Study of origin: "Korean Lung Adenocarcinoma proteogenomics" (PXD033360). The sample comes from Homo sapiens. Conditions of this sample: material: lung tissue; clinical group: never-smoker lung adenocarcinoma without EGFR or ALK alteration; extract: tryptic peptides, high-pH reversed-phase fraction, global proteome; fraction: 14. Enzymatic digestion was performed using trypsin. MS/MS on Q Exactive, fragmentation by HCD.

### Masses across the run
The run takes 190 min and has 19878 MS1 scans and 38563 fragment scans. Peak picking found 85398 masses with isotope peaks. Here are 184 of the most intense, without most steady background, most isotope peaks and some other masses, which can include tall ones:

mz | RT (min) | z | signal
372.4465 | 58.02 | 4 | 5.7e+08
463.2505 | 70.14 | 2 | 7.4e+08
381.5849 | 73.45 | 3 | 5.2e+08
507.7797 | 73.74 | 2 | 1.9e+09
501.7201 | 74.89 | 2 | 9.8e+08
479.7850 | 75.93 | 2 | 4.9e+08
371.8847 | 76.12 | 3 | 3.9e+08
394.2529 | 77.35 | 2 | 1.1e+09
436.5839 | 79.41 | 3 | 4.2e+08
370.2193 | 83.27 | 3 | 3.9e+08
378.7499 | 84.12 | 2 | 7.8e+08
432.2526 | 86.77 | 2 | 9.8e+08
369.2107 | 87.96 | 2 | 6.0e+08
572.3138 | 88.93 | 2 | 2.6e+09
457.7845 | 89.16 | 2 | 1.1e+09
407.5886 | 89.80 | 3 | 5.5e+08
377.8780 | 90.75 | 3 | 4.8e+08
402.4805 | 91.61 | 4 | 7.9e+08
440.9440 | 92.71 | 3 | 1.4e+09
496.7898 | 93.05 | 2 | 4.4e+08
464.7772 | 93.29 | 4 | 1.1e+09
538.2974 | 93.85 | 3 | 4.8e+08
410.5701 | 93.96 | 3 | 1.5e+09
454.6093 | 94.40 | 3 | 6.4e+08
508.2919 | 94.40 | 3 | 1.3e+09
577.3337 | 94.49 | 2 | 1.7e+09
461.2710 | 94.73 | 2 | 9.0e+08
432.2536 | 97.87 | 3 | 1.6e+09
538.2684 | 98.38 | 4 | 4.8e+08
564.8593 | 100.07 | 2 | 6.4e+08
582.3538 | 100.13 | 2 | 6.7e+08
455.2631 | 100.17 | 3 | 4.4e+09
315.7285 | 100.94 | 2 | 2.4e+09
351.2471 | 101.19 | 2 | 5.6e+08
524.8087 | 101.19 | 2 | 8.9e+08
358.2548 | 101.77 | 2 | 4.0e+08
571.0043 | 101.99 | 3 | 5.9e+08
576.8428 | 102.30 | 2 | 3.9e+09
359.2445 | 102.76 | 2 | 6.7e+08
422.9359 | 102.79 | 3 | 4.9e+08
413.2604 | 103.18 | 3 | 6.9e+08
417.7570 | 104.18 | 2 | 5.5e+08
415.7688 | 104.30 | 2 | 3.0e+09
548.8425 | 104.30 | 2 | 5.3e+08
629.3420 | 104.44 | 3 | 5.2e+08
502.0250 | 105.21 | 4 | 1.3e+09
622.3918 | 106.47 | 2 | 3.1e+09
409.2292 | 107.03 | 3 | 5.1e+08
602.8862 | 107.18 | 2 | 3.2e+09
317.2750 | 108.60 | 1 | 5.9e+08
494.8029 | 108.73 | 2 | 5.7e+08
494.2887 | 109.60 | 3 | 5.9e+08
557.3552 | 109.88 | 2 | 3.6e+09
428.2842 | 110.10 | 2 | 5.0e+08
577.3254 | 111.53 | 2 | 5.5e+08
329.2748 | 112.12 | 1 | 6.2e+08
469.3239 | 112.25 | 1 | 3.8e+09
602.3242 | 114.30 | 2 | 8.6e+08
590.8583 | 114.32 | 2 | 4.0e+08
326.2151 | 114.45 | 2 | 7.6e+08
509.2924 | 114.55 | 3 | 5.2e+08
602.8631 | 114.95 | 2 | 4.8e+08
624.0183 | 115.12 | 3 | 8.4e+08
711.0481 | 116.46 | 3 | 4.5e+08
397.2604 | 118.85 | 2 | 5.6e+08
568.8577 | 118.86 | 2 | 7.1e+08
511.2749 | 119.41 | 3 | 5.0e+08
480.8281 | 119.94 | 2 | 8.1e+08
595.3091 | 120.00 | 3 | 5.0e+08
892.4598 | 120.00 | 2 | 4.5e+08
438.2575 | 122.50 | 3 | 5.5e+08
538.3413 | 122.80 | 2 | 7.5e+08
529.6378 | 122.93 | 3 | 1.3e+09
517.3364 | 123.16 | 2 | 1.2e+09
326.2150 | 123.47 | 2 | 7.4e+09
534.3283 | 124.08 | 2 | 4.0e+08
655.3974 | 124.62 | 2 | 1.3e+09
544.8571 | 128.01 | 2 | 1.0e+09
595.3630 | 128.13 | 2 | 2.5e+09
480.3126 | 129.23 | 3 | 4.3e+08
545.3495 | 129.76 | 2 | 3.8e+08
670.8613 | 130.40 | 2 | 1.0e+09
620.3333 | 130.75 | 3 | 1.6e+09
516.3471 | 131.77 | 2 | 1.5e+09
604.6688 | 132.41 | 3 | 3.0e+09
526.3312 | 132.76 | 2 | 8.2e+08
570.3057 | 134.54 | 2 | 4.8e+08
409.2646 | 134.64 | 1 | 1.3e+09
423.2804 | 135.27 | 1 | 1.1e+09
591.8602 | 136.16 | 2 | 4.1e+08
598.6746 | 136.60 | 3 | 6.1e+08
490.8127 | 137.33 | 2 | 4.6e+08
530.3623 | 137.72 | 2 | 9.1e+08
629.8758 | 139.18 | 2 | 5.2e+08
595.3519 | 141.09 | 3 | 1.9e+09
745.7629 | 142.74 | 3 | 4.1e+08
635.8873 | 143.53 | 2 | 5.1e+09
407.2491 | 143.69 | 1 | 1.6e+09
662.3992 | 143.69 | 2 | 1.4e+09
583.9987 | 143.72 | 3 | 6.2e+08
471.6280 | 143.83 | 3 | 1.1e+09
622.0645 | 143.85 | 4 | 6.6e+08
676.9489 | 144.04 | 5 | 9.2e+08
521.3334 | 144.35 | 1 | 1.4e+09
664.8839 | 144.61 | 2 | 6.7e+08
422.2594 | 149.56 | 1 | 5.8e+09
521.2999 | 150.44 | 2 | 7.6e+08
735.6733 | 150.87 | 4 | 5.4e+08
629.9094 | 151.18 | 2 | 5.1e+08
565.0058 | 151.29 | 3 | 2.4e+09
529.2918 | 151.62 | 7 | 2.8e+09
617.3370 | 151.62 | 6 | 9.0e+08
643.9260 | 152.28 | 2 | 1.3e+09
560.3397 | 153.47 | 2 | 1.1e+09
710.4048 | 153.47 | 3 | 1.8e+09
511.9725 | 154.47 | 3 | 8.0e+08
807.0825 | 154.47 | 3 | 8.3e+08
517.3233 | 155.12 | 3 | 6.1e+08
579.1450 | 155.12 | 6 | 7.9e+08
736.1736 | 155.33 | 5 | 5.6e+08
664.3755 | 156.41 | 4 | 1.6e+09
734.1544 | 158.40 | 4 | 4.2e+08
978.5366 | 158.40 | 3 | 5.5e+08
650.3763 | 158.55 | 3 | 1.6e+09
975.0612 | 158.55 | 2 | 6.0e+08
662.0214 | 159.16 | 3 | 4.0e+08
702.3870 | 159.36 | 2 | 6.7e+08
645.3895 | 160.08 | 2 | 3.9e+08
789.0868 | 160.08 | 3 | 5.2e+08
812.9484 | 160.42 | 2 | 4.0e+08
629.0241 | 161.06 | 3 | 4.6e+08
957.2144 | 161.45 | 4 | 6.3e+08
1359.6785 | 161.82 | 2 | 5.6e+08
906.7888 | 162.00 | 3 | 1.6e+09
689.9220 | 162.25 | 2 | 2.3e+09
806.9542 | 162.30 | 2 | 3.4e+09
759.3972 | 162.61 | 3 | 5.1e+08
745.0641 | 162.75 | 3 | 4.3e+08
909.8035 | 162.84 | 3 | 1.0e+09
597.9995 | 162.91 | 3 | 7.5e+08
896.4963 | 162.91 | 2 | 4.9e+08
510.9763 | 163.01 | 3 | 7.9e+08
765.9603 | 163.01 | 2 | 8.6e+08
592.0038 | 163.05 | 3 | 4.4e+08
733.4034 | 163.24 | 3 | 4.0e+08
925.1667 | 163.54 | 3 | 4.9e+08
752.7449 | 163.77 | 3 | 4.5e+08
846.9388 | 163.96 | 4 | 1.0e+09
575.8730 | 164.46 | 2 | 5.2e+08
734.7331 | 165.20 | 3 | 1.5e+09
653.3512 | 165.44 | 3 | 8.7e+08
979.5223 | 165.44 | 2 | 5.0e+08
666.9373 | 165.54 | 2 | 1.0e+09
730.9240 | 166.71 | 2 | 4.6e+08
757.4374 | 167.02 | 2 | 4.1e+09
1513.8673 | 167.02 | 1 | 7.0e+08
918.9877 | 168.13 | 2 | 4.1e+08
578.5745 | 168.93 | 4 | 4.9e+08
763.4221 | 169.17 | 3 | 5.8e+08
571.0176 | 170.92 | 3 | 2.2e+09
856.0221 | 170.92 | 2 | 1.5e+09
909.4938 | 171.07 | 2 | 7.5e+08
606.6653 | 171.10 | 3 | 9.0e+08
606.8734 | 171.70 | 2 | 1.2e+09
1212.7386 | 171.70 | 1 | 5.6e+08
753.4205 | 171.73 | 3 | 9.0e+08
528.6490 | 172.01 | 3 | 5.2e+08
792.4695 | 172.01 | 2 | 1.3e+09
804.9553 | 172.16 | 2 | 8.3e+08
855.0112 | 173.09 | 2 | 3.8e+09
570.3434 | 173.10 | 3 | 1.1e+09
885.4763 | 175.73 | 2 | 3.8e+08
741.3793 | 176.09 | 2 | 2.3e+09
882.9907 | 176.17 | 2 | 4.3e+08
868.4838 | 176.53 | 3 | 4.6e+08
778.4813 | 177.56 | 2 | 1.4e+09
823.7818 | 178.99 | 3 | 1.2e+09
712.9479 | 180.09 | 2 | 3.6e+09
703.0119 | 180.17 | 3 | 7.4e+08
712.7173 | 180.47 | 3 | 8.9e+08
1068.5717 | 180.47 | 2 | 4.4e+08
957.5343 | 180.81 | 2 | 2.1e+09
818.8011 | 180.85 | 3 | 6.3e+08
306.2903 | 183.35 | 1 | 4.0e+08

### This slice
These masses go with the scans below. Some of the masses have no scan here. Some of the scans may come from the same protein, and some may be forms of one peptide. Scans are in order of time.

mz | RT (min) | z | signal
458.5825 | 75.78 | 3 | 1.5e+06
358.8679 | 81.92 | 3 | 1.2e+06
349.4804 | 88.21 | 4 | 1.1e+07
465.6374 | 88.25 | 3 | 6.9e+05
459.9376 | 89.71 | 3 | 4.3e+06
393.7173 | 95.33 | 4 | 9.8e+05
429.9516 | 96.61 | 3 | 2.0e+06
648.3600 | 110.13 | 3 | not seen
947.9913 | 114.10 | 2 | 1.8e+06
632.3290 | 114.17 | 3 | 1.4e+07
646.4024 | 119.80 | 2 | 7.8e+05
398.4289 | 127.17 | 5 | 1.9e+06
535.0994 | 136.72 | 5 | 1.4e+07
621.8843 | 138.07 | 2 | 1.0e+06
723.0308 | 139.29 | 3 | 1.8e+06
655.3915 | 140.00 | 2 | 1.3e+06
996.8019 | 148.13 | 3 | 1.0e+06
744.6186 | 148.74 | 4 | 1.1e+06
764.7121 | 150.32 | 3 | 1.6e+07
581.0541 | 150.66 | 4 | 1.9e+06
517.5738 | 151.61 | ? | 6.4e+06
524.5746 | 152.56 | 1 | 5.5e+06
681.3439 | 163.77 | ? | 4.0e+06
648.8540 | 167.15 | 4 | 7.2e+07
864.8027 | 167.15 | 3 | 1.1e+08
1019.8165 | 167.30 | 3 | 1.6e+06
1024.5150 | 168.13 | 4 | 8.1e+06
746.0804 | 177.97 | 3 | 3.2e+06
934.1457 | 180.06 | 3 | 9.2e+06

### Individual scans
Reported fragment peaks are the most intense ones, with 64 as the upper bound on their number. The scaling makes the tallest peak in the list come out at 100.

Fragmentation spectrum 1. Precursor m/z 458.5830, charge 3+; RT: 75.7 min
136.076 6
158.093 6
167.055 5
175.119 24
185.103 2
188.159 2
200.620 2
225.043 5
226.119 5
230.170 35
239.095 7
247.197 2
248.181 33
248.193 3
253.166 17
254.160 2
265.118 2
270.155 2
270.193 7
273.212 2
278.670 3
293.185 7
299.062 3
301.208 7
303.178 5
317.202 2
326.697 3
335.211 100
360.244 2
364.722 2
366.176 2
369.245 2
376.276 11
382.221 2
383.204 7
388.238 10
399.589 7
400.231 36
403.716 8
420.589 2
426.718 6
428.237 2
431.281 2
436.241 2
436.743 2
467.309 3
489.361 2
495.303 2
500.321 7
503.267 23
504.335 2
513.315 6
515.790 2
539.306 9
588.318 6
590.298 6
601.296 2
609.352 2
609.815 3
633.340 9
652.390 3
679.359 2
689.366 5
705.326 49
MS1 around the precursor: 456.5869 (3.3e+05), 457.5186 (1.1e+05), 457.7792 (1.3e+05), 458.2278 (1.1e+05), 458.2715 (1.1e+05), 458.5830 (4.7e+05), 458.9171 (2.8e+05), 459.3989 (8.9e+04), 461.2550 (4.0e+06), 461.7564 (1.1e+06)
Labelled peaks:
175.119 y1
303.178 y2
400.231 y3
200.620 y3 2+
278.670 y4 2+
335.211 y5 2+
436.241 y7 2+
301.208 b1
388.238 b2
503.267 b3
590.298 b4
705.326 b5
158.093 y1-NH3
382.221 y3-H2O
383.204 y3-NH3
539.306 y4-NH3
270.155 y4-NH3 2+
652.390 y5-NH3
326.697 y5-NH3 2+
273.212 a1
360.244 a2
226.119 internal PQ
254.160 internal RP
270.193 internal IR
495.303 internal IRPQ
230.170 tag ion
436.743 y7 2+ isotope
Proposed peptide: [+229.1629]-ASDSDIRPQR
Match probability: 99%
Lower-ranked matches: none

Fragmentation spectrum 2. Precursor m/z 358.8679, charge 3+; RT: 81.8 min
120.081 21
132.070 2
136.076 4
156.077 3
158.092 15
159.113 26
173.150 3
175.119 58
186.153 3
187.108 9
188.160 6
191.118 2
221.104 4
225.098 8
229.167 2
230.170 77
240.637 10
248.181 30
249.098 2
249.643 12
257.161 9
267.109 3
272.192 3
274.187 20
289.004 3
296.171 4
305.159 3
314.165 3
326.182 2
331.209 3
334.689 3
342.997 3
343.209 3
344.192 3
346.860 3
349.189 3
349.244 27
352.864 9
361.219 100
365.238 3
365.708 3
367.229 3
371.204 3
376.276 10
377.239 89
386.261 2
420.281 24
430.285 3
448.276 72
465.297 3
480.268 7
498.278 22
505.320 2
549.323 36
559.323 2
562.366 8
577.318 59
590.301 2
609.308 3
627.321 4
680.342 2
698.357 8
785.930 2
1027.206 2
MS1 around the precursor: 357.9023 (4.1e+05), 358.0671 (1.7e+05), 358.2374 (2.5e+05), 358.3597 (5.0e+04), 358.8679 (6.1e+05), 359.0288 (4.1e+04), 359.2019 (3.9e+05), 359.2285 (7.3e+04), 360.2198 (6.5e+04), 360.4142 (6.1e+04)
Labelled peaks:
175.119 y1
274.187 y2
361.219 y3
498.278 y4
249.643 y4 2+
627.321 y5
314.165 y5 2+
698.357 y6
377.239 b1
448.276 b2
577.318 b3
158.092 y1-NH3
257.161 y2-NH3
343.209 y3-H2O
344.192 y3-NH3
480.268 y4-H2O
240.637 y4-H2O 2+
609.308 y5-H2O
305.159 y5-H2O 2+
680.342 y6-H2O
349.244 a1
420.281 a2
549.323 a3
352.864 p-H2O 3+
159.113 internal SV-CO
187.108 internal SV
225.098 internal HS
249.098 internal EH-H2O
267.109 internal EH
120.081 imm F
230.170 tag ion
Proposed peptide: [+229.1629]-FAEHSVR
Match probability: 99%
Lower-ranked matches: none

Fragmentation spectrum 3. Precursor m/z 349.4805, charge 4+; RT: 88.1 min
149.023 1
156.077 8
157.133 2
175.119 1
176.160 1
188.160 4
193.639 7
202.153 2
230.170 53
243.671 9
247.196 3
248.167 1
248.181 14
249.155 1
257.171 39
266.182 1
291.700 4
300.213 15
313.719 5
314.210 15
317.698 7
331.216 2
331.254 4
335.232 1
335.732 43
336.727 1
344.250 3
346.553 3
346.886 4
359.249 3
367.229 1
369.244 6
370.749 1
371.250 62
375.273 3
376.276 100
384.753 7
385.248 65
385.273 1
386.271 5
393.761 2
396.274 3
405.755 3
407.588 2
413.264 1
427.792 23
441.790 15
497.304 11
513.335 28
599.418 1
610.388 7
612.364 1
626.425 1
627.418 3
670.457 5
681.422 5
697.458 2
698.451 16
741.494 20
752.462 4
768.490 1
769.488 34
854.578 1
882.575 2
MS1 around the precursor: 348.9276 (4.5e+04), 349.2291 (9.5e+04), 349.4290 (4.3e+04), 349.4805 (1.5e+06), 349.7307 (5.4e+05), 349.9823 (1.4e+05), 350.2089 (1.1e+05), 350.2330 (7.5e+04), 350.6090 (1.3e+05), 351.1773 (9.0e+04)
Labelled peaks:
376.276 y1
513.335 y2
257.171 y2 2+
697.458 y4
768.490 y5
384.753 y5 2+
386.271 b1
193.639 b1 2+
627.418 b3
314.210 b3 2+
698.451 b4
769.488 b5
385.248 b5 2+
882.575 b6
441.790 b6 2+
359.249 y1-NH3
497.304 b2-NH3
249.155 b2-NH3 2+
610.388 b3-NH3
681.422 b4-NH3
752.462 b5-NH3
599.418 a3
670.457 a4
741.494 a5
854.578 a6
230.170 tag ion
Proposed peptide: [+229.1629]-RQIAAIHK[+229.1629]
Match probability: 99%
Lower-ranked matches: none

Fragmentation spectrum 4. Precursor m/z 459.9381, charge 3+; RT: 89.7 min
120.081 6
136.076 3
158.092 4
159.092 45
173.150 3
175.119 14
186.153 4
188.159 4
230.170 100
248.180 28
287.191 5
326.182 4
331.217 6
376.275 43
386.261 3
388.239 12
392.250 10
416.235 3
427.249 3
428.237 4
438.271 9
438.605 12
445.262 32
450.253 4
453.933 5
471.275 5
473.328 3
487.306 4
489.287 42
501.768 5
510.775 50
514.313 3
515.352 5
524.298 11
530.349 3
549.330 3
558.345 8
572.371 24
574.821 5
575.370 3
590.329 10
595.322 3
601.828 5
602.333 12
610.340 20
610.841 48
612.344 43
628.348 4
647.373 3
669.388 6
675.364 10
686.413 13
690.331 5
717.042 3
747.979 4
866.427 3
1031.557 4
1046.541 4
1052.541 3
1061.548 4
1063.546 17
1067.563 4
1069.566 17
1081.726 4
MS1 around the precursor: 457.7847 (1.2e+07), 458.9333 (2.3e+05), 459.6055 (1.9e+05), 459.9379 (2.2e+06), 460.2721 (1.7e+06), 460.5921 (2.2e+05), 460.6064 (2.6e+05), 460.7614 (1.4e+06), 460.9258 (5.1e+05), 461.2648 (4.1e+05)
Labelled peaks:
376.275 y1
445.262 y5 2+
524.298 y7 2+
331.217 b1
388.239 b2
489.287 b3
675.364 b4
501.768 b7 2+
515.352 y2-NH3
572.371 y3-NH3
686.413 y4-NH3
471.275 b3-H2O
647.373 a4
453.933 p-H2O 3+
159.092 imm W
230.170 tag ion
Proposed peptide: [+229.1629]-TGTWNGRK[+229.1629]
Match probability: 65%
Lower-ranked matches: something else (35%)

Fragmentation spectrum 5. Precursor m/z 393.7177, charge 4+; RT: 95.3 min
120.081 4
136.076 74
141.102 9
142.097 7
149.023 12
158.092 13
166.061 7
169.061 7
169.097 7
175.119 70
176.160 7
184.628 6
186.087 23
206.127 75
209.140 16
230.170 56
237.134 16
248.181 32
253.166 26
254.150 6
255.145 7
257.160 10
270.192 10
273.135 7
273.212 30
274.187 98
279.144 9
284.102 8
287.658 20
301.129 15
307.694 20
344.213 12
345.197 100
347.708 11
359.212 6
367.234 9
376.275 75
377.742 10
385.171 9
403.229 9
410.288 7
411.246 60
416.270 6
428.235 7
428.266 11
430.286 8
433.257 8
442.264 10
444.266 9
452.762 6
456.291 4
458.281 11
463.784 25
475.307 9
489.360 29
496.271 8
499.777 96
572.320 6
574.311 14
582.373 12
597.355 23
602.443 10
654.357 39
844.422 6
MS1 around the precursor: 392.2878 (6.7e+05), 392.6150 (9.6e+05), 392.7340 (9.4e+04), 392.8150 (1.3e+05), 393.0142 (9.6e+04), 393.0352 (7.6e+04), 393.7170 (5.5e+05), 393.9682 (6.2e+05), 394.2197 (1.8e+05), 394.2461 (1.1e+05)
Labelled peaks:
175.119 y1
274.187 y2
411.246 y3
206.127 y3 2+
574.311 y4
287.658 y4 2+
345.197 b1
458.281 b2
307.694 b3 2+
442.264 b6 2+
499.777 b7 2+
158.092 y1-NH3
257.160 y2-NH3
279.144 y4-NH3 2+
597.355 b3-NH3
347.708 b4-NH3 2+
433.257 b6-H2O 2+
430.286 a2
141.102 internal PA-CO
169.097 internal PA
209.140 internal HV-CO
237.134 internal HV
270.192 internal LR
273.135 internal YH-CO
301.129 internal YH
385.171 internal PATD
136.076 imm Y
230.170 tag ion
Proposed peptide: [+229.1629]-DLRPATDYHVR
Match probability: 99%
Lower-ranked matches: none

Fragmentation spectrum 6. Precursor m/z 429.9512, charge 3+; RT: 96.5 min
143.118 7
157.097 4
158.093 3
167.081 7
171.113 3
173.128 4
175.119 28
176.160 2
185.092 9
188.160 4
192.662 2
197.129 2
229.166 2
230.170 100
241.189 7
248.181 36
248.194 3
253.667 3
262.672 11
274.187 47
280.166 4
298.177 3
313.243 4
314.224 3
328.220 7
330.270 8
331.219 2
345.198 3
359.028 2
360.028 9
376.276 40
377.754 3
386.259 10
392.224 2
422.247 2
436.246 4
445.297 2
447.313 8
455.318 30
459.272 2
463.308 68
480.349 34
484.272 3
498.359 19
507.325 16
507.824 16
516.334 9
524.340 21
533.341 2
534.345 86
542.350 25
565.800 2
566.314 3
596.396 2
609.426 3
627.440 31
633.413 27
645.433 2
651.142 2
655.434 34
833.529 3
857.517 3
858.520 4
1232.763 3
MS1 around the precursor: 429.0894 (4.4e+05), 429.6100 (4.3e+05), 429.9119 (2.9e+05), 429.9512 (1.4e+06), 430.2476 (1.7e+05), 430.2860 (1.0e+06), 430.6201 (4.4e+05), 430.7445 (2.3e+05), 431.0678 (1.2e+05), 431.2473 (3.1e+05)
Labelled peaks:
376.276 y1
463.308 y2
534.345 y3
633.413 y4
833.529 y6
455.318 b2
542.350 b3
655.434 b4
328.220 b4 2+
377.754 b5 2+
445.297 y2-H2O
516.334 y3-H2O
524.340 b3-H2O
262.672 b3-H2O 2+
330.270 a1
627.440 a4
143.118 internal VA-CO
157.097 internal PS-CO
167.081 internal PS-H2O
171.113 internal VA
185.092 internal PS
280.166 internal PSL-H2O
298.177 internal PSL
230.170 tag ion
Proposed peptide: K[+229.1629]PSLVASK[+229.1629]
Match probability: 95%
Lower-ranked matches: none

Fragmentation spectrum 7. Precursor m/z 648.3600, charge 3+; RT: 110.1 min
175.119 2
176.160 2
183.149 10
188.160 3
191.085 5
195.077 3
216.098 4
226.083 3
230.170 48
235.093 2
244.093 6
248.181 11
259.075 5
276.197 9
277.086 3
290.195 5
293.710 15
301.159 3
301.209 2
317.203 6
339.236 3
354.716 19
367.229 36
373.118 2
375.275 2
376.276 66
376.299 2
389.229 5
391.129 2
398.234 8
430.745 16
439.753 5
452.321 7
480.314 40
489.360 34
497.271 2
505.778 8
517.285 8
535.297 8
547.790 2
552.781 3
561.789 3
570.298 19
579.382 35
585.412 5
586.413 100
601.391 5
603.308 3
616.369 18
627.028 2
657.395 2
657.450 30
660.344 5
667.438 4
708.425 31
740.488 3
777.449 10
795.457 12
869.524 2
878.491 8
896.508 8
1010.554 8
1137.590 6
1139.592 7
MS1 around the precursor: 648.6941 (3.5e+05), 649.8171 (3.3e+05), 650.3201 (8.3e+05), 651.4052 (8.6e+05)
Labelled peaks:
376.276 y1
489.360 y2
586.413 y3
293.710 y3 2+
657.450 y4
367.229 b1
480.314 b2
579.382 b3
290.195 b3 2+
708.425 b4
354.716 b4 2+
795.457 b5
398.234 b5 2+
896.508 b6
1010.554 b7
505.778 b7 2+
1139.592 b8
570.298 b8 2+
740.488 y5-CH4SO
869.524 y6-CH4SO
777.449 b5-H2O
389.229 b5-H2O 2+
878.491 b6-H2O
439.753 b6-H2O 2+
561.789 b8-NH3 2+
339.236 a1
452.321 a2
627.028 p-CH4SO 3+
216.098 internal TN
226.083 internal NE-H2O
244.093 internal NE
259.075 internal EM[+15.9949]-H2O
277.086 internal EM[+15.9949]
373.118 internal NEM[+15.9949]-H2O
391.129 internal NEM[+15.9949]
230.170 tag ion
Proposed peptide: [+229.1629]-HLVESTNEM[+15.9949]APLK[+229.1629]
Match probability: 99%
Lower-ranked matches: none

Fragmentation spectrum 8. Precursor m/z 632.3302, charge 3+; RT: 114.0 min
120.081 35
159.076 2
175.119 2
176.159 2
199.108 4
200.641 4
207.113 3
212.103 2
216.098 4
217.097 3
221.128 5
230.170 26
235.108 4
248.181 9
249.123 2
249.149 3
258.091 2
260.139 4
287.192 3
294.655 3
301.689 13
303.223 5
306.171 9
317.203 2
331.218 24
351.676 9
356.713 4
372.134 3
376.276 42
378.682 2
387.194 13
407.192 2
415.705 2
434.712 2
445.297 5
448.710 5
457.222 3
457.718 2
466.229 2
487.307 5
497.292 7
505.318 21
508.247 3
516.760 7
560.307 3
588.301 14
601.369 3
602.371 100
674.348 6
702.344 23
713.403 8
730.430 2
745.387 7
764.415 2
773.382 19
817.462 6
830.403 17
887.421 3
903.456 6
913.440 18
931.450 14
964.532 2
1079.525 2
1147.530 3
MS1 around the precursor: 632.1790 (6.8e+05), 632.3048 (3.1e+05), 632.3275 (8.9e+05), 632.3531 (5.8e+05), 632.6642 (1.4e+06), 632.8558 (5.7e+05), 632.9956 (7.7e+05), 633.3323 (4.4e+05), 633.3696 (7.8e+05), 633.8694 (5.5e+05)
Labelled peaks:
376.276 y1
505.318 y2
602.371 y3
301.689 y3 2+
730.430 y4
817.462 y5
964.532 y6
331.218 b1
588.301 b3
702.344 b4
773.382 b5
830.403 b6
931.450 b7
487.307 y2-H2O
713.403 y4-NH3
356.713 y4-H2O 2+
913.440 b7-H2O
1147.530 b9-H2O
303.223 a1
560.307 a3
674.348 a4
745.387 a5
903.456 a7
159.076 internal GT
207.113 internal FS-CO
216.098 internal SQ
217.097 internal FS-H2O
221.128 internal TF-CO
235.108 internal FS
249.123 internal TF
258.091 internal PC[+57.0215]
372.134 internal PC[+57.0215]N
120.081 imm F
230.170 tag ion
Proposed peptide: [+229.1629]-TPC[+57.0215]NAGTFSQPEK[+229.1629]
Match probability: 99%
Lower-ranked matches: none

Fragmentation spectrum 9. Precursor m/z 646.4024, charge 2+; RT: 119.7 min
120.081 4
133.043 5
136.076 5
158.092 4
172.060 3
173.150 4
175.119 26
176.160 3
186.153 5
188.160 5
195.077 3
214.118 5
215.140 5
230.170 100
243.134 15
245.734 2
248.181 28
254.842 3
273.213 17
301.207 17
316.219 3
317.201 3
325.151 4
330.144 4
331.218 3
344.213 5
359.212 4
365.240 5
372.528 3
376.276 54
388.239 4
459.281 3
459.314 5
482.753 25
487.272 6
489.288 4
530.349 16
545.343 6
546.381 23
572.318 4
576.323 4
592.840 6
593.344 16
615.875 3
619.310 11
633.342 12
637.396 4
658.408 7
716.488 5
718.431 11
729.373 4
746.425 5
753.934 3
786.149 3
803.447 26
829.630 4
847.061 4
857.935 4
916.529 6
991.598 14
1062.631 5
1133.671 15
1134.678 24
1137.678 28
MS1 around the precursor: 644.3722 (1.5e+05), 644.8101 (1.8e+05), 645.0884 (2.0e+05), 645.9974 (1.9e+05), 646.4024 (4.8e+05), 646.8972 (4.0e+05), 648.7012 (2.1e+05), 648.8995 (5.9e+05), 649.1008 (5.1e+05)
Labelled peaks:
376.276 y1
546.381 y3
716.488 y5
991.598 y8
301.207 b1
388.239 b2
489.288 b3
576.323 b4
633.342 b5
746.425 b6
803.447 b7
916.529 b8
273.213 a1
718.431 a6
637.396 p-H2O 2+
230.170 tag ion
Proposed peptide: [+229.1629]-ASTSGLGIK[+229.1629]
Match probability: 99%
Lower-ranked matches: none

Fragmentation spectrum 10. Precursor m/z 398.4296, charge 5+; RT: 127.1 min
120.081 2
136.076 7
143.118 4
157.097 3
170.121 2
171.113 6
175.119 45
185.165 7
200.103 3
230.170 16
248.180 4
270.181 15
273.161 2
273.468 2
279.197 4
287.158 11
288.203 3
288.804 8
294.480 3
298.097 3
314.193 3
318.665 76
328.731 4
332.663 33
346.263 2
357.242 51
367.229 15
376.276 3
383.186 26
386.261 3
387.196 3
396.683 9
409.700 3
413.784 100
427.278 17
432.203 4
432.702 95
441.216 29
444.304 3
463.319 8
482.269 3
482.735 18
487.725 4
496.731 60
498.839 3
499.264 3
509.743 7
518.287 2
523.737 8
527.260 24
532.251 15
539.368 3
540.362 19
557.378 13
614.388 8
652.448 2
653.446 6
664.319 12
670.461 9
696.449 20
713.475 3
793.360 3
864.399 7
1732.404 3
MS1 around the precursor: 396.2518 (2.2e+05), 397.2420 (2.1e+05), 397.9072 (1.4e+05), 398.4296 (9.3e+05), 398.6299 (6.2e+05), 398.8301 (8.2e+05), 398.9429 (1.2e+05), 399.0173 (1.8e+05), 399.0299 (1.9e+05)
Labelled peaks:
175.119 y1
444.304 y3
279.197 y4 2+
328.731 y5 2+
713.475 y6
357.242 y6 2+
413.784 y7 2+
463.319 y8 2+
498.839 y9 2+
367.229 b1
527.260 b2
664.319 b3
332.663 b3 2+
793.360 b4
864.399 b5
432.702 b5 2+
288.804 b5 3+
496.731 b6 2+
532.251 b7 2+
314.193 y2-NH3
427.278 y3-NH3
540.362 y4-NH3
696.449 y6-NH3
487.725 b6-H2O 2+
523.737 b7-NH3 2+
499.264 a2
143.118 internal AV-CO
157.097 internal GV
171.113 internal AV
200.103 internal AQ
270.181 internal VLG
298.097 internal C[+57.0215]H
230.170 tag ion
Proposed peptide: [+229.1629]-HC[+57.0215]HEAQAVLGVLLRR
Match probability: 99%
Lower-ranked matches: none

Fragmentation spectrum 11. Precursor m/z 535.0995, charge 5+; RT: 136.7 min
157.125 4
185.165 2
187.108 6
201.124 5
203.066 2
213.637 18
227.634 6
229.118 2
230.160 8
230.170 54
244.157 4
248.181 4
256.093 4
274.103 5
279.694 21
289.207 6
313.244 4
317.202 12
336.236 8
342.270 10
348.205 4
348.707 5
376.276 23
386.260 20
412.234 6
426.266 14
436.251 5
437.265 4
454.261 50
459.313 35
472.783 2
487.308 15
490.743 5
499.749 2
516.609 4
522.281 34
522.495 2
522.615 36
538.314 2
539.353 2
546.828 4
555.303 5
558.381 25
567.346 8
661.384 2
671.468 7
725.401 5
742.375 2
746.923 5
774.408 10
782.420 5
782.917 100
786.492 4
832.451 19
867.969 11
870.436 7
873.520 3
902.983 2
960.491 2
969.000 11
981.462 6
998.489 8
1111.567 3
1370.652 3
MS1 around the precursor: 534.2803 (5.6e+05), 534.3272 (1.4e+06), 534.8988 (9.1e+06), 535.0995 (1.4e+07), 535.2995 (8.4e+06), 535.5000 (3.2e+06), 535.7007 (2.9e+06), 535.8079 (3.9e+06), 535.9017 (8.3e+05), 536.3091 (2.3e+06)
Labelled peaks:
376.276 y1
317.202 b1
454.261 b2
227.634 b2 2+
567.346 b3
348.205 b4 2+
412.234 b5 2+
546.828 b7 2+
725.401 b10 2+
782.917 b11 2+
522.281 b11 3+
832.451 b12 2+
555.303 b12 3+
867.969 b13 2+
969.000 b15 2+
459.313 y2-CH4SO
558.381 y3-CH4SO
671.468 y4-CH4SO
786.492 y5-CH4SO
873.520 y6-CH4SO
436.251 b2-H2O
538.314 b7-NH3 2+
774.408 b11-NH3 2+
960.491 b15-NH3 2+
289.207 a1
426.266 a2
539.353 a3
201.124 internal VE-CO
203.066 internal SD
229.118 internal VE
256.093 internal ASD-H2O
274.103 internal ASD
230.170 tag ion
522.615 b11 3+ isotope
Proposed peptide: [+229.1629]-SHIQQLRVEEDVASDLVM[+15.9949]K[+229.1629]
Match probability: 90%
Lower-ranked matches: none

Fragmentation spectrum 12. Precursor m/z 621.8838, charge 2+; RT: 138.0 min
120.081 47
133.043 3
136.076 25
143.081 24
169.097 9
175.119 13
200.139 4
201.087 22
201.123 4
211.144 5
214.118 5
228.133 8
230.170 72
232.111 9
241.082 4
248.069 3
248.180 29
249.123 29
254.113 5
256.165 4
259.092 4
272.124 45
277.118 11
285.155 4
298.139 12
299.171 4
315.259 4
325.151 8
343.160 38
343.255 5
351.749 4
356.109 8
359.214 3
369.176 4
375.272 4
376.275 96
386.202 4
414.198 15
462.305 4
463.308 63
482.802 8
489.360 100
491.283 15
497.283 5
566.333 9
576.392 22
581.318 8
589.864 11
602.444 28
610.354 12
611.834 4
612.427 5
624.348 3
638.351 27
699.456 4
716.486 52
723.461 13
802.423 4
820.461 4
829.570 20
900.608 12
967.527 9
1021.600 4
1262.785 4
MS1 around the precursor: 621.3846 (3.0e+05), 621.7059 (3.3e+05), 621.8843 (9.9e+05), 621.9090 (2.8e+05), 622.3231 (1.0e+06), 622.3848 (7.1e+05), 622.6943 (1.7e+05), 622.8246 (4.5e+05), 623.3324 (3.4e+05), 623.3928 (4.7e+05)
Labelled peaks:
376.275 y1
489.360 y2
602.444 y3
716.486 y4
829.570 y5
900.608 y6
143.081 b2
272.124 b3
343.160 b4
414.198 b5
699.456 y4-NH3
254.113 b3-H2O
325.151 b4-H2O
386.202 a5
200.139 internal IN-CO
201.087 internal AE
228.133 internal IN
256.165 internal AAI
299.171 internal AIN
230.170 tag ion
Proposed peptide: AAEAAINILK[+229.1629]
Match probability: 99%
Lower-ranked matches: none

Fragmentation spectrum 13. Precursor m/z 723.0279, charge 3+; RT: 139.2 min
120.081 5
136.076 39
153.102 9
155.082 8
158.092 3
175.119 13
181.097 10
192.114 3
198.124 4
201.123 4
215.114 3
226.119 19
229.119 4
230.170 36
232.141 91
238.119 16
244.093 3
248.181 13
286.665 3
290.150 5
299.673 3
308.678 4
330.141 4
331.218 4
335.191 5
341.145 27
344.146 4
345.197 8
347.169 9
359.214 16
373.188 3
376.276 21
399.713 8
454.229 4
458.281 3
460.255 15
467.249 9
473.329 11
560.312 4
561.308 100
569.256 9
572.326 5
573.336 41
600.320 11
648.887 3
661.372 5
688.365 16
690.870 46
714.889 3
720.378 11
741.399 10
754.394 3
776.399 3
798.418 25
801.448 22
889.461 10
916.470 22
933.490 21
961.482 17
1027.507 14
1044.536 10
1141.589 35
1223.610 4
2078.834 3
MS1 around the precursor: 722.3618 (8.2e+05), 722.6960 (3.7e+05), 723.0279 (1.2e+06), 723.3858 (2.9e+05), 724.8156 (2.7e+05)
Labelled peaks:
175.119 y1
232.141 y2
347.169 y3
573.336 y5
688.365 y6
801.448 y7
916.470 y8
1044.536 y9
1141.589 y10
359.214 b1
460.255 b2
158.092 y1-NH3
215.114 y2-NH3
330.141 y3-NH3
1027.507 y9-NH3
741.399 b5-CH4SO
798.418 b6-CH4SO
961.482 b7-CH4SO
331.218 a1
341.145 internal PQD
344.146 internal DLD
454.229 internal PQDL
569.256 internal PQDLD
136.076 imm Y
230.170 tag ion
Proposed peptide: [+229.1629]-ETM[+15.9949]TPGYPQDLDIIDGR via the M+1 peak
Match probability: 60%
Lower-ranked matches: [+229.1629]-ETMTP[+15.9949]GYPQDLDIIDGR via the M+1 peak (40%)
The site of the modification is ambiguous.

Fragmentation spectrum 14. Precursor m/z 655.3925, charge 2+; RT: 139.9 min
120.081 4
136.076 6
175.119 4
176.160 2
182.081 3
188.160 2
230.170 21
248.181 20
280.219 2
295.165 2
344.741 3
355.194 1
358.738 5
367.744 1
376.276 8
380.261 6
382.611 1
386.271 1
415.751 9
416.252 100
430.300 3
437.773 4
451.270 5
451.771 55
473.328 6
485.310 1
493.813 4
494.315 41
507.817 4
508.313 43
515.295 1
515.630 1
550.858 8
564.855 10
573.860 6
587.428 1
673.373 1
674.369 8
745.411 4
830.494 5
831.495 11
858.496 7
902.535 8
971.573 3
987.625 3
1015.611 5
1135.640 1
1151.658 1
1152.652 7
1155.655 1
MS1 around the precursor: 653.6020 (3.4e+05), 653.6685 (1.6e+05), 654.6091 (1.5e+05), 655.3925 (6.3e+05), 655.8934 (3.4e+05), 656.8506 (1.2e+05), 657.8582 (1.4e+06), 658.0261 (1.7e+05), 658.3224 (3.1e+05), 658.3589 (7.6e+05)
Labelled peaks: nothing assigned
Proposed peptide: no confident match

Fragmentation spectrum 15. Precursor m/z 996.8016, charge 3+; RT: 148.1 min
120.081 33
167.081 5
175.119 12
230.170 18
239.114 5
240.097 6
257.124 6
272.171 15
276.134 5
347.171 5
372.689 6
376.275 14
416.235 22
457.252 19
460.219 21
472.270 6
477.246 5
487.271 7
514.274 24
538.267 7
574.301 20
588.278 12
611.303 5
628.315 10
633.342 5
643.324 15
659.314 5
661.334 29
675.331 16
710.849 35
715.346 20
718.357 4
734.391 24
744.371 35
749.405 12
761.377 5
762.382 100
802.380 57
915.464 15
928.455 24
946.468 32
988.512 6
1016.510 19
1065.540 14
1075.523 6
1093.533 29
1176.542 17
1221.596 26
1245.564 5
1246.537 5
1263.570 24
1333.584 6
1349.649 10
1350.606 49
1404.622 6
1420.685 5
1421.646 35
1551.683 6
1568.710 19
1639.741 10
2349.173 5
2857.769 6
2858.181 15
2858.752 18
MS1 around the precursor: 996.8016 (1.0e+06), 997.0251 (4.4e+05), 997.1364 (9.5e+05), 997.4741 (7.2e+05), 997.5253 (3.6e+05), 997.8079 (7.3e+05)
Labelled peaks:
175.119 y1
457.252 y4
514.274 y5
628.315 y6
715.346 y7
802.380 y8
915.464 y9
1016.510 y10
1176.542 y11
1263.570 y12
1350.606 y13
1421.646 y14
1568.710 y15
1639.741 y16
416.235 b2
487.271 b3
574.301 b4
661.334 b5
762.382 b6
946.468 b8
1093.533 b9
1221.596 b10
1349.649 b11
1420.685 b12
1245.564 y12-H2O
1246.537 y12-NH3
1333.584 y13-NH3
1404.622 y14-NH3
1551.683 y15-NH3
643.324 b5-H2O
744.371 b6-H2O
928.455 b8-H2O
1075.523 b9-H2O
633.342 a5
734.391 a6
1065.540 a9
257.124 internal QQ
276.134 internal FQ
347.171 internal QAF
460.219 internal PSFQ
588.278 internal PSFQQ
659.314 internal PSFQQA
120.081 imm F
230.170 tag ion
Proposed peptide: [+229.1629]-ADASSTPSFQQAFASSC[+57.0215]TISSNGPGQR
Match probability: 99%
Lower-ranked matches: none

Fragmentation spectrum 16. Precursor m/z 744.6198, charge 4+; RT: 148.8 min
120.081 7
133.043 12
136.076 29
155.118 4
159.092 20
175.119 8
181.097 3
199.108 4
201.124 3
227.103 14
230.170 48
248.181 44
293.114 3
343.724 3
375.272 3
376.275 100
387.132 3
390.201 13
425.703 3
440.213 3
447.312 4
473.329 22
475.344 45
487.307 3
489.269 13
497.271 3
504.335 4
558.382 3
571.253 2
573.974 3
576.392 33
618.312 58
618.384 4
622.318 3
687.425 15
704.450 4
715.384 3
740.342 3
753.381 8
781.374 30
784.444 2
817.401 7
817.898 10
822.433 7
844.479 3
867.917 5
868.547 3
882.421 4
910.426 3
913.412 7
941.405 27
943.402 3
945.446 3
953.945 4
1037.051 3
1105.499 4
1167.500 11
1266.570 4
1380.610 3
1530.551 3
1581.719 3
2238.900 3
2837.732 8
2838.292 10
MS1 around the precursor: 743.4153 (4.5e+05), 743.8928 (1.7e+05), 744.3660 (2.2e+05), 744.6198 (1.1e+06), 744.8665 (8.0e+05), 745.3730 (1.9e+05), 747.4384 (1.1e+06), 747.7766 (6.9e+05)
Labelled peaks:
376.275 y1
475.344 y2
576.392 y3
704.450 y4
390.201 b1
489.269 b2
618.312 b3
781.374 b4
941.405 b5
1167.500 b7
1266.570 b8
1380.610 b9
558.382 y3-H2O
687.425 y4-NH3
343.724 y4-H2O 2+
753.381 a4
913.412 a5
199.108 internal PE-CO
201.124 internal VT
227.103 internal PE
293.114 internal EY
387.132 internal C[+57.0215]PE
440.213 internal PEVN
133.043 imm C(cam)
136.076 imm Y
159.092 imm W
230.170 tag ion
Proposed peptide: [+229.1629]-C[+57.0215]VEYC[+57.0215]PEVNVM[+15.9949]VTGSWDQTVK[+229.1629]
Match probability: 90%
Lower-ranked matches: none

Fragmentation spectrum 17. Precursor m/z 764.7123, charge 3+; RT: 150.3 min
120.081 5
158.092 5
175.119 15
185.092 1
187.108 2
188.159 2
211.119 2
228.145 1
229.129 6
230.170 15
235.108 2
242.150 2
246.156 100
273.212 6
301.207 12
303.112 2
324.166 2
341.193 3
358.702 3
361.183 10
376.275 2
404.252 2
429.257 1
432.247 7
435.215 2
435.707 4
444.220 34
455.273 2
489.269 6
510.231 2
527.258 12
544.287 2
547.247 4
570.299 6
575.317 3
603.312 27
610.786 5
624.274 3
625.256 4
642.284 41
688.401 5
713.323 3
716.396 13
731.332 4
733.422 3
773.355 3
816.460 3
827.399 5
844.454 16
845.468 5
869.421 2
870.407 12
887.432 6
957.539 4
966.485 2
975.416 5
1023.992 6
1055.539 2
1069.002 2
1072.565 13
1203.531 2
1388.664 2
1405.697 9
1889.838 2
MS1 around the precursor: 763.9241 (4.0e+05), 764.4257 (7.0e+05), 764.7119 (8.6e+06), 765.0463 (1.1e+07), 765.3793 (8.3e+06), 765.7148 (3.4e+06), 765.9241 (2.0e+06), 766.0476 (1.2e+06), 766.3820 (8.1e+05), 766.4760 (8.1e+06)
Labelled peaks:
175.119 y1
246.156 y2
361.183 y3
547.247 y5
887.432 y8
444.220 y8 2+
610.786 y11 2+
301.207 b1
432.247 b2
489.269 b3
603.312 b4
716.396 b5
844.454 b6
957.539 b7
1072.565 b8
1405.697 b11
966.485 b16 2+
1023.992 b17 2+
158.092 y1-NH3
228.145 y2-H2O
229.129 y2-NH3
773.355 y7-NH3
869.421 y8-H2O
870.407 y8-NH3
435.215 y8-H2O 2+
435.707 y8-NH3 2+
1203.531 y11-NH3
1055.539 b8-NH3
1388.664 b11-NH3
273.212 a1
404.252 a2
575.317 a4
688.401 a5
816.460 a6
185.092 internal PS
242.150 internal LQ
303.112 internal MGN
341.193 internal PSR
527.258 internal PSRAD
642.284 internal PSRADD
120.081 imm F
230.170 tag ion
Proposed peptide: [+229.1629]-AMGNLQIDFADPSRADDAR
Match probability: 99%
Lower-ranked matches: none

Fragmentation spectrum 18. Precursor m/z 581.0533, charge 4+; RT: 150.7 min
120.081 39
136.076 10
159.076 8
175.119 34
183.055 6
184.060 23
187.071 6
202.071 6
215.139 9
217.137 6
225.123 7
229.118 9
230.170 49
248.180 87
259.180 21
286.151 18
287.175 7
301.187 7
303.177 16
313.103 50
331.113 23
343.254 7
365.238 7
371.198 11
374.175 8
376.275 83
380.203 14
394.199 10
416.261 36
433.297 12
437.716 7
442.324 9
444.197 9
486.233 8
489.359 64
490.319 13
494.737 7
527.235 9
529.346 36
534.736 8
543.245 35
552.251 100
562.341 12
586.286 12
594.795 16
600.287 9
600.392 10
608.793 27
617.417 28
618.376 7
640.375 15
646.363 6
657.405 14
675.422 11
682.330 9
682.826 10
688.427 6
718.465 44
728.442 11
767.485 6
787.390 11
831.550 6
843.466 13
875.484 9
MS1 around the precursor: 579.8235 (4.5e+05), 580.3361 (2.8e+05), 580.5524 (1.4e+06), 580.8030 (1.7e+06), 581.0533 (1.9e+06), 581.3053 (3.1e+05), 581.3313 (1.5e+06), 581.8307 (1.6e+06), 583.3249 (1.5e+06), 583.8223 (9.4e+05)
Labelled peaks:
175.119 y1
303.177 y2
416.261 y3
529.346 y4
657.405 y5
728.442 y6
843.466 y7
787.390 b5
394.199 b5 2+
437.716 b6 2+
494.737 b7 2+
552.251 b8 2+
608.793 b9 2+
682.330 b10 2+
286.151 y2-NH3
640.375 y5-NH3
543.245 b8-H2O 2+
120.081 imm F
230.170 tag ion
682.826 b10 2+ isotope
Proposed peptide: [+229.1629]-EGSFHSNDLFLDAQLLQR via the M+2 peak
Match probability: 99%
Lower-ranked matches: none

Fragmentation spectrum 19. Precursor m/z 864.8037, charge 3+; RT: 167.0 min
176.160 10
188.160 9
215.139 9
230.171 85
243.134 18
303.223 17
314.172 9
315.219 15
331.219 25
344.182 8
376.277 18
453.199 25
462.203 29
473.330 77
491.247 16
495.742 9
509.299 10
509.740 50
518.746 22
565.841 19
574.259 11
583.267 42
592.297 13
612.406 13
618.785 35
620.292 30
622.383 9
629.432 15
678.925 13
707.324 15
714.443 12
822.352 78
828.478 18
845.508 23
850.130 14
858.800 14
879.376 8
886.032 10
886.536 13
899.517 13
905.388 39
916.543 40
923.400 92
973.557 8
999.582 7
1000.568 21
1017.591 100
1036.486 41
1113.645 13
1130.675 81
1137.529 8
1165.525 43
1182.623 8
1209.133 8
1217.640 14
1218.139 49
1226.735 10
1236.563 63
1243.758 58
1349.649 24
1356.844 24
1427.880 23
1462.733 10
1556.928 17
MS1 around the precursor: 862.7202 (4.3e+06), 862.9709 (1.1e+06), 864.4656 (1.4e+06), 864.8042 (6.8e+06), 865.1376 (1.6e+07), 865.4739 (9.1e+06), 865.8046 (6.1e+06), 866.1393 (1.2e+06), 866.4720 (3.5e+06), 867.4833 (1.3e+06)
Labelled peaks:
376.277 y1
473.330 y2
629.432 y3
315.219 y3 2+
845.508 y5
916.543 y6
1017.591 y7
509.299 y7 2+
1130.675 y8
565.841 y8 2+
1243.758 y9
622.383 y9 2+
1356.844 y10
678.925 y10 2+
1427.880 y11
714.443 y11 2+
1556.928 y12
886.032 y14 2+
331.219 b1
491.247 b2
620.292 b3
707.324 b4
822.352 b5
923.400 b6
1036.486 b7
1165.525 b8
1236.563 b9
1349.649 b10
1462.733 b11
612.406 y3-NH3
828.478 y5-NH3
899.517 y6-NH3
999.582 y7-H2O
1000.568 y7-NH3
1113.645 y8-NH3
1226.735 y9-NH3
905.388 b6-H2O
303.223 a1
592.297 a3
1137.529 a8
858.800 p-H2O 3+
215.139 internal TL
243.134 internal LE
314.172 internal LEA
344.182 internal TLE
230.171 tag ion
886.536 y14 2+ isotope
Proposed peptide: [+229.1629]-TC[+57.0215]ESDTLEALLLTASERPK[+229.1629]
Match probability: 99%
Lower-ranked matches: none

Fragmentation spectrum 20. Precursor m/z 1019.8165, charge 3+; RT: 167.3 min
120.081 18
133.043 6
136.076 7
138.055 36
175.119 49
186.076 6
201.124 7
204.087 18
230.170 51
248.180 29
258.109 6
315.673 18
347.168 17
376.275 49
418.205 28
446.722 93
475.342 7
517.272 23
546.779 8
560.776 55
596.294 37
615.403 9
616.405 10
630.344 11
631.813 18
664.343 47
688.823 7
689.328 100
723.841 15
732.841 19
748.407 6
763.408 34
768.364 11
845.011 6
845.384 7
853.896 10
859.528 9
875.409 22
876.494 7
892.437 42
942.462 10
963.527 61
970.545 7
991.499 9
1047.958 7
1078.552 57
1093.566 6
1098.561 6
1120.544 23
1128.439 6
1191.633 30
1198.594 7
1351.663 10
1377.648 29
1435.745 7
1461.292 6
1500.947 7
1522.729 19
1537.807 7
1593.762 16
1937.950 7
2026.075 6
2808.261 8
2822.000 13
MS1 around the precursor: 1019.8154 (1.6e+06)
Labelled peaks:
175.119 y1
347.168 y3
418.205 y4
517.272 y5
664.343 y6
763.408 y7
876.494 y8
963.527 y9
1078.552 y10
1191.633 y11
1351.663 y12
1522.729 y14
1593.762 y15
630.344 b3
315.673 b3 2+
892.437 b5
446.722 b5 2+
991.499 b6
1120.544 b7
560.776 b7 2+
596.294 b8 2+
631.813 b9 2+
1377.648 b10
689.328 b10 2+
732.841 b11 2+
768.364 b12 2+
853.896 b14 2+
1047.958 b17 2+
875.409 b5-NH3
723.841 b11-H2O 2+
845.384 b14-NH3 2+
201.124 internal SL
258.109 internal AAD
120.081 imm F
133.043 imm C(cam)
230.170 tag ion
Proposed peptide: [+229.1629]-REDFDVEAADSAGNC[+57.0215]LDSLVFVAGDR
Match probability: 99%
Lower-ranked matches: none

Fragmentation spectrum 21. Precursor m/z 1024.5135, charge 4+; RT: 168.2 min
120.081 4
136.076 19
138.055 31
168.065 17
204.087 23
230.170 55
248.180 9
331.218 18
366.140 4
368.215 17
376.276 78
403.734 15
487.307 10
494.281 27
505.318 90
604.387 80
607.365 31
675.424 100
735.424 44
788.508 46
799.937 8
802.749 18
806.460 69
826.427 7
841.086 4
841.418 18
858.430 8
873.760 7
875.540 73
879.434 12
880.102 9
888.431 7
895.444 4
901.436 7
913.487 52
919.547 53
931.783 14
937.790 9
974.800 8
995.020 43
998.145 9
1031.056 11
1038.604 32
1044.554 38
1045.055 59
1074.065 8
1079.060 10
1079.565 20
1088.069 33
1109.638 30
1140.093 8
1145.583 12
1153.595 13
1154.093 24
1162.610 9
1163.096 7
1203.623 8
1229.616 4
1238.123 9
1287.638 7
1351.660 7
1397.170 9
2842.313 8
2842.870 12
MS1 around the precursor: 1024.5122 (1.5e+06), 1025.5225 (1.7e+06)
Labelled peaks:
376.276 y1
505.318 y2
604.387 y3
675.424 y4
788.508 y5
875.540 y6
1038.604 y7
1109.638 y8
331.218 b1
494.281 b2
607.365 b3
735.424 b4
806.460 b5
919.547 b6
913.487 b13 2+
995.020 b14 2+
1044.554 b15 2+
1088.069 b16 2+
1153.595 b17 2+
487.307 y2-H2O
1079.060 b16-H2O 2+
1079.565 b16-NH3 2+
120.081 imm F
136.076 imm Y
230.170 tag ion
1045.055 b15 2+ isotope
1154.093 b17 2+ isotope
Proposed peptide: [+229.1629]-TYLQALPYFDRLDYVSMM[+15.9949]C[+57.0215]NEQAYSLAVEK[+229.1629] via the M+2 peak
Match probability: 90%
Lower-ranked matches: [+229.1629]-TYLQALPYFDRLDYVSM[+15.9949]MC[+57.0215]NEQAYSLAVEK[+229.1629] via the M+2 peak (5%)
The site of the modification is ambiguous.

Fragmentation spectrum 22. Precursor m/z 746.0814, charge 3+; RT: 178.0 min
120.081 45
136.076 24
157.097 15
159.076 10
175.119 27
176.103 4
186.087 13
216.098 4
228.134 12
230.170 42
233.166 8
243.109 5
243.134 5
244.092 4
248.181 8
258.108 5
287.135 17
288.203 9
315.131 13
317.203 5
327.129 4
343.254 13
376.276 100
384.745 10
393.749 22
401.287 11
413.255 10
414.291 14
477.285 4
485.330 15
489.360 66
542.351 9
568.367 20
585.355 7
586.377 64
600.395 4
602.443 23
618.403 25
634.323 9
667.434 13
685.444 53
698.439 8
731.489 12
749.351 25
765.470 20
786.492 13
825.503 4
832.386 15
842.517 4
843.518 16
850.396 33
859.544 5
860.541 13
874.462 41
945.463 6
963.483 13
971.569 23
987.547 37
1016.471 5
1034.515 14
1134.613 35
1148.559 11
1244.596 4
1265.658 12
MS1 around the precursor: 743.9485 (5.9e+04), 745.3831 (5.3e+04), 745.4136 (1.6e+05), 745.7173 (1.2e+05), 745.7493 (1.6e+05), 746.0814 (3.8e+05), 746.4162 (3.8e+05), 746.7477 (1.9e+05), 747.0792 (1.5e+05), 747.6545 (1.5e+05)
Labelled peaks:
175.119 y1
288.203 y2
401.287 y3
874.462 y7
987.547 y8
1134.613 y9
1265.658 y10
343.254 b1
414.291 b2
485.330 b3
586.377 b4
685.444 b5
786.492 b6
843.518 b7
971.569 b8
568.367 b4-H2O
667.434 b5-H2O
825.503 b7-H2O
159.076 internal TG
186.087 internal GQ
216.098 internal SQ
243.134 internal LE
258.108 internal QE
287.135 internal TGQ
120.081 imm F
230.170 tag ion
Proposed peptide: [+229.1629]-IAATVTGQMFLESQELLR
Match probability: 99%
Lower-ranked matches: none

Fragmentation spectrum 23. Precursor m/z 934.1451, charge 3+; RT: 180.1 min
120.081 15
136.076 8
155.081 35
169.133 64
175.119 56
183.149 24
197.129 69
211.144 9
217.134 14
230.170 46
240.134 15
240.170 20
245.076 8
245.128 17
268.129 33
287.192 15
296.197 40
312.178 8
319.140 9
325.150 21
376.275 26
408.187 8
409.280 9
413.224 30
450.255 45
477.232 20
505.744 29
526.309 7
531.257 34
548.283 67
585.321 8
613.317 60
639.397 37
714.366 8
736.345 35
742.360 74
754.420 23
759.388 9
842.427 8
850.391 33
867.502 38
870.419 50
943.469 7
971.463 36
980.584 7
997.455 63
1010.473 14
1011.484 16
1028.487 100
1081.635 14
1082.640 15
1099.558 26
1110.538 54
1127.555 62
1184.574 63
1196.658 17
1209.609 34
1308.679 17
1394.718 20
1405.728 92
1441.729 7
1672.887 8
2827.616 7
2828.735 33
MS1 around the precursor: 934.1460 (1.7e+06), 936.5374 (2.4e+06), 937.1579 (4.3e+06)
Labelled peaks:
175.119 y1
548.283 y4
736.345 y6
850.391 y7
997.455 y8
1110.538 y9
1209.609 y10
1308.679 y11
1405.728 y12
1672.887 y15
287.192 b1
450.255 b2
613.317 b3
742.360 b4
870.419 b5
971.463 b6
1028.487 b7
1127.555 b8
1184.574 b9
1394.718 b11
531.257 y4-NH3
1010.473 b7-H2O
585.321 a3
714.366 a4
842.427 a5
943.469 a6
1099.558 a8
155.081 internal GP
169.133 internal PV-CO
183.149 internal PL-CO
197.129 internal PV
211.144 internal PL
217.134 internal PF-CO
245.128 internal PF
296.197 internal PVV
319.140 internal FNG
409.280 internal LPVV
120.081 imm F
136.076 imm Y
230.170 tag ion
1011.484 b7-H2O isotope
Proposed peptide: [+229.1629]-GYYEQTGVGPLPVVLFNGMPFER via the M+1 peak
Match probability: 90%
Lower-ranked matches: none

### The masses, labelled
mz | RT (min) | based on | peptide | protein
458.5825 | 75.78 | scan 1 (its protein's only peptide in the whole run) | [+229.1629]-ASDSDIRPQR | MYO9A (rests on one peptide)
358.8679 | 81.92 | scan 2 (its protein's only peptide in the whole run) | [+229.1629]-FAEHSVR | ECSIT (rests on one peptide)
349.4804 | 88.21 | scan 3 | [+229.1629]-RQIAAIHK[+229.1629] | SMC3
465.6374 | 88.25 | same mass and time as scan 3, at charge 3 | [+229.1629]-RQIAAIHK[+229.1629] | SMC3
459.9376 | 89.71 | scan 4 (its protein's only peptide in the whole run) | [+229.1629]-TGTWNGRK[+229.1629] (uncertain) | GIMAP5, if the peptide is right (rests on one peptide)
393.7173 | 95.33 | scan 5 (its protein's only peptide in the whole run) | [+229.1629]-DLRPATDYHVR | FNDC3B (rests on one peptide)
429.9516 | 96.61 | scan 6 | K[+229.1629]PSLVASK[+229.1629] | ARPP19
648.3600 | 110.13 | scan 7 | [+229.1629]-HLVESTNEM[+15.9949]APLK[+229.1629] | UGGT1
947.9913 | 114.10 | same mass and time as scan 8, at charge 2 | [+229.1629]-TPC[+57.0215]NAGTFSQPEK[+229.1629] | BUB3
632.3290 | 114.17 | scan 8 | [+229.1629]-TPC[+57.0215]NAGTFSQPEK[+229.1629] | BUB3
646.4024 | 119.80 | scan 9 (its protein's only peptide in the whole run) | [+229.1629]-ASTSGLGIK[+229.1629] | SETDB1 (rests on one peptide)
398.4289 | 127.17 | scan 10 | [+229.1629]-HC[+57.0215]HEAQAVLGVLLRR | TBL3
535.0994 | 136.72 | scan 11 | [+229.1629]-SHIQQLRVEEDVASDLVM[+15.9949]K[+229.1629] | UGGT1
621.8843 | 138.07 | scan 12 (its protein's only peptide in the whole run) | AAEAAINILK[+229.1629] | PRKRA (rests on one peptide)
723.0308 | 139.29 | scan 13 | [+229.1629]-ETM[+15.9949]TPGYPQDLDIIDGR via the M+1 peak (site uncertain) | TNS3
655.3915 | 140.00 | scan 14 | no label | -
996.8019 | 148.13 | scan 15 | [+229.1629]-ADASSTPSFQQAFASSC[+57.0215]TISSNGPGQR | TNS3
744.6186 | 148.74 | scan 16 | [+229.1629]-C[+57.0215]VEYC[+57.0215]PEVNVM[+15.9949]VTGSWDQTVK[+229.1629] | BUB3
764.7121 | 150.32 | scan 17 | [+229.1629]-AMGNLQIDFADPSRADDAR | GNAI2
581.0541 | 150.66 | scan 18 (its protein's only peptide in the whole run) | [+229.1629]-EGSFHSNDLFLDAQLLQR via the M+2 peak | GIMAP5 (rests on one peptide)
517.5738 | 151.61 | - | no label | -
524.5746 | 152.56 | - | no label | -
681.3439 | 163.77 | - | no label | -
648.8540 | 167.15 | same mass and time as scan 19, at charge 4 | [+229.1629]-TC[+57.0215]ESDTLEALLLTASERPK[+229.1629] | UGGT1
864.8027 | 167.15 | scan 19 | [+229.1629]-TC[+57.0215]ESDTLEALLLTASERPK[+229.1629] | UGGT1
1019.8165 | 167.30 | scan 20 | [+229.1629]-REDFDVEAADSAGNC[+57.0215]LDSLVFVAGDR | C1S
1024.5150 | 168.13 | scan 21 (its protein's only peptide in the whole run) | [+229.1629]-TYLQALPYFDRLDYVSMM[+15.9949]C[+57.0215]NEQAYSLAVEK[+229.1629] via the M+2 peak (site uncertain) | NDUFS2 (rests on one peptide)
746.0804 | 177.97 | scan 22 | [+229.1629]-IAATVTGQMFLESQELLR | ERCC5
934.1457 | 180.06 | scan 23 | [+229.1629]-GYYEQTGVGPLPVVLFNGMPFER via the M+1 peak | UGGT1

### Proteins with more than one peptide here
- Scans 7, 11, 19 and 23: 4 peptides of UDP-glucose:glycoprotein glucosyltransferase 1 (UGGT1, Q9NYU2). These scans cover residues 158-176, 307-319, 621-643 and 931-949 of its 1555 residues.
- Scans 8 and 16: 2 peptides of Mitotic checkpoint protein BUB3 (BUB3, O43684). These scans cover residues 101-121 and 127-139 of its 328 residues.
- Scans 13 and 15: 2 peptides of Tensin-3 (TNS3, Q68CZ2). These scans cover residues 817-833 and 912-938 of its 1445 residues.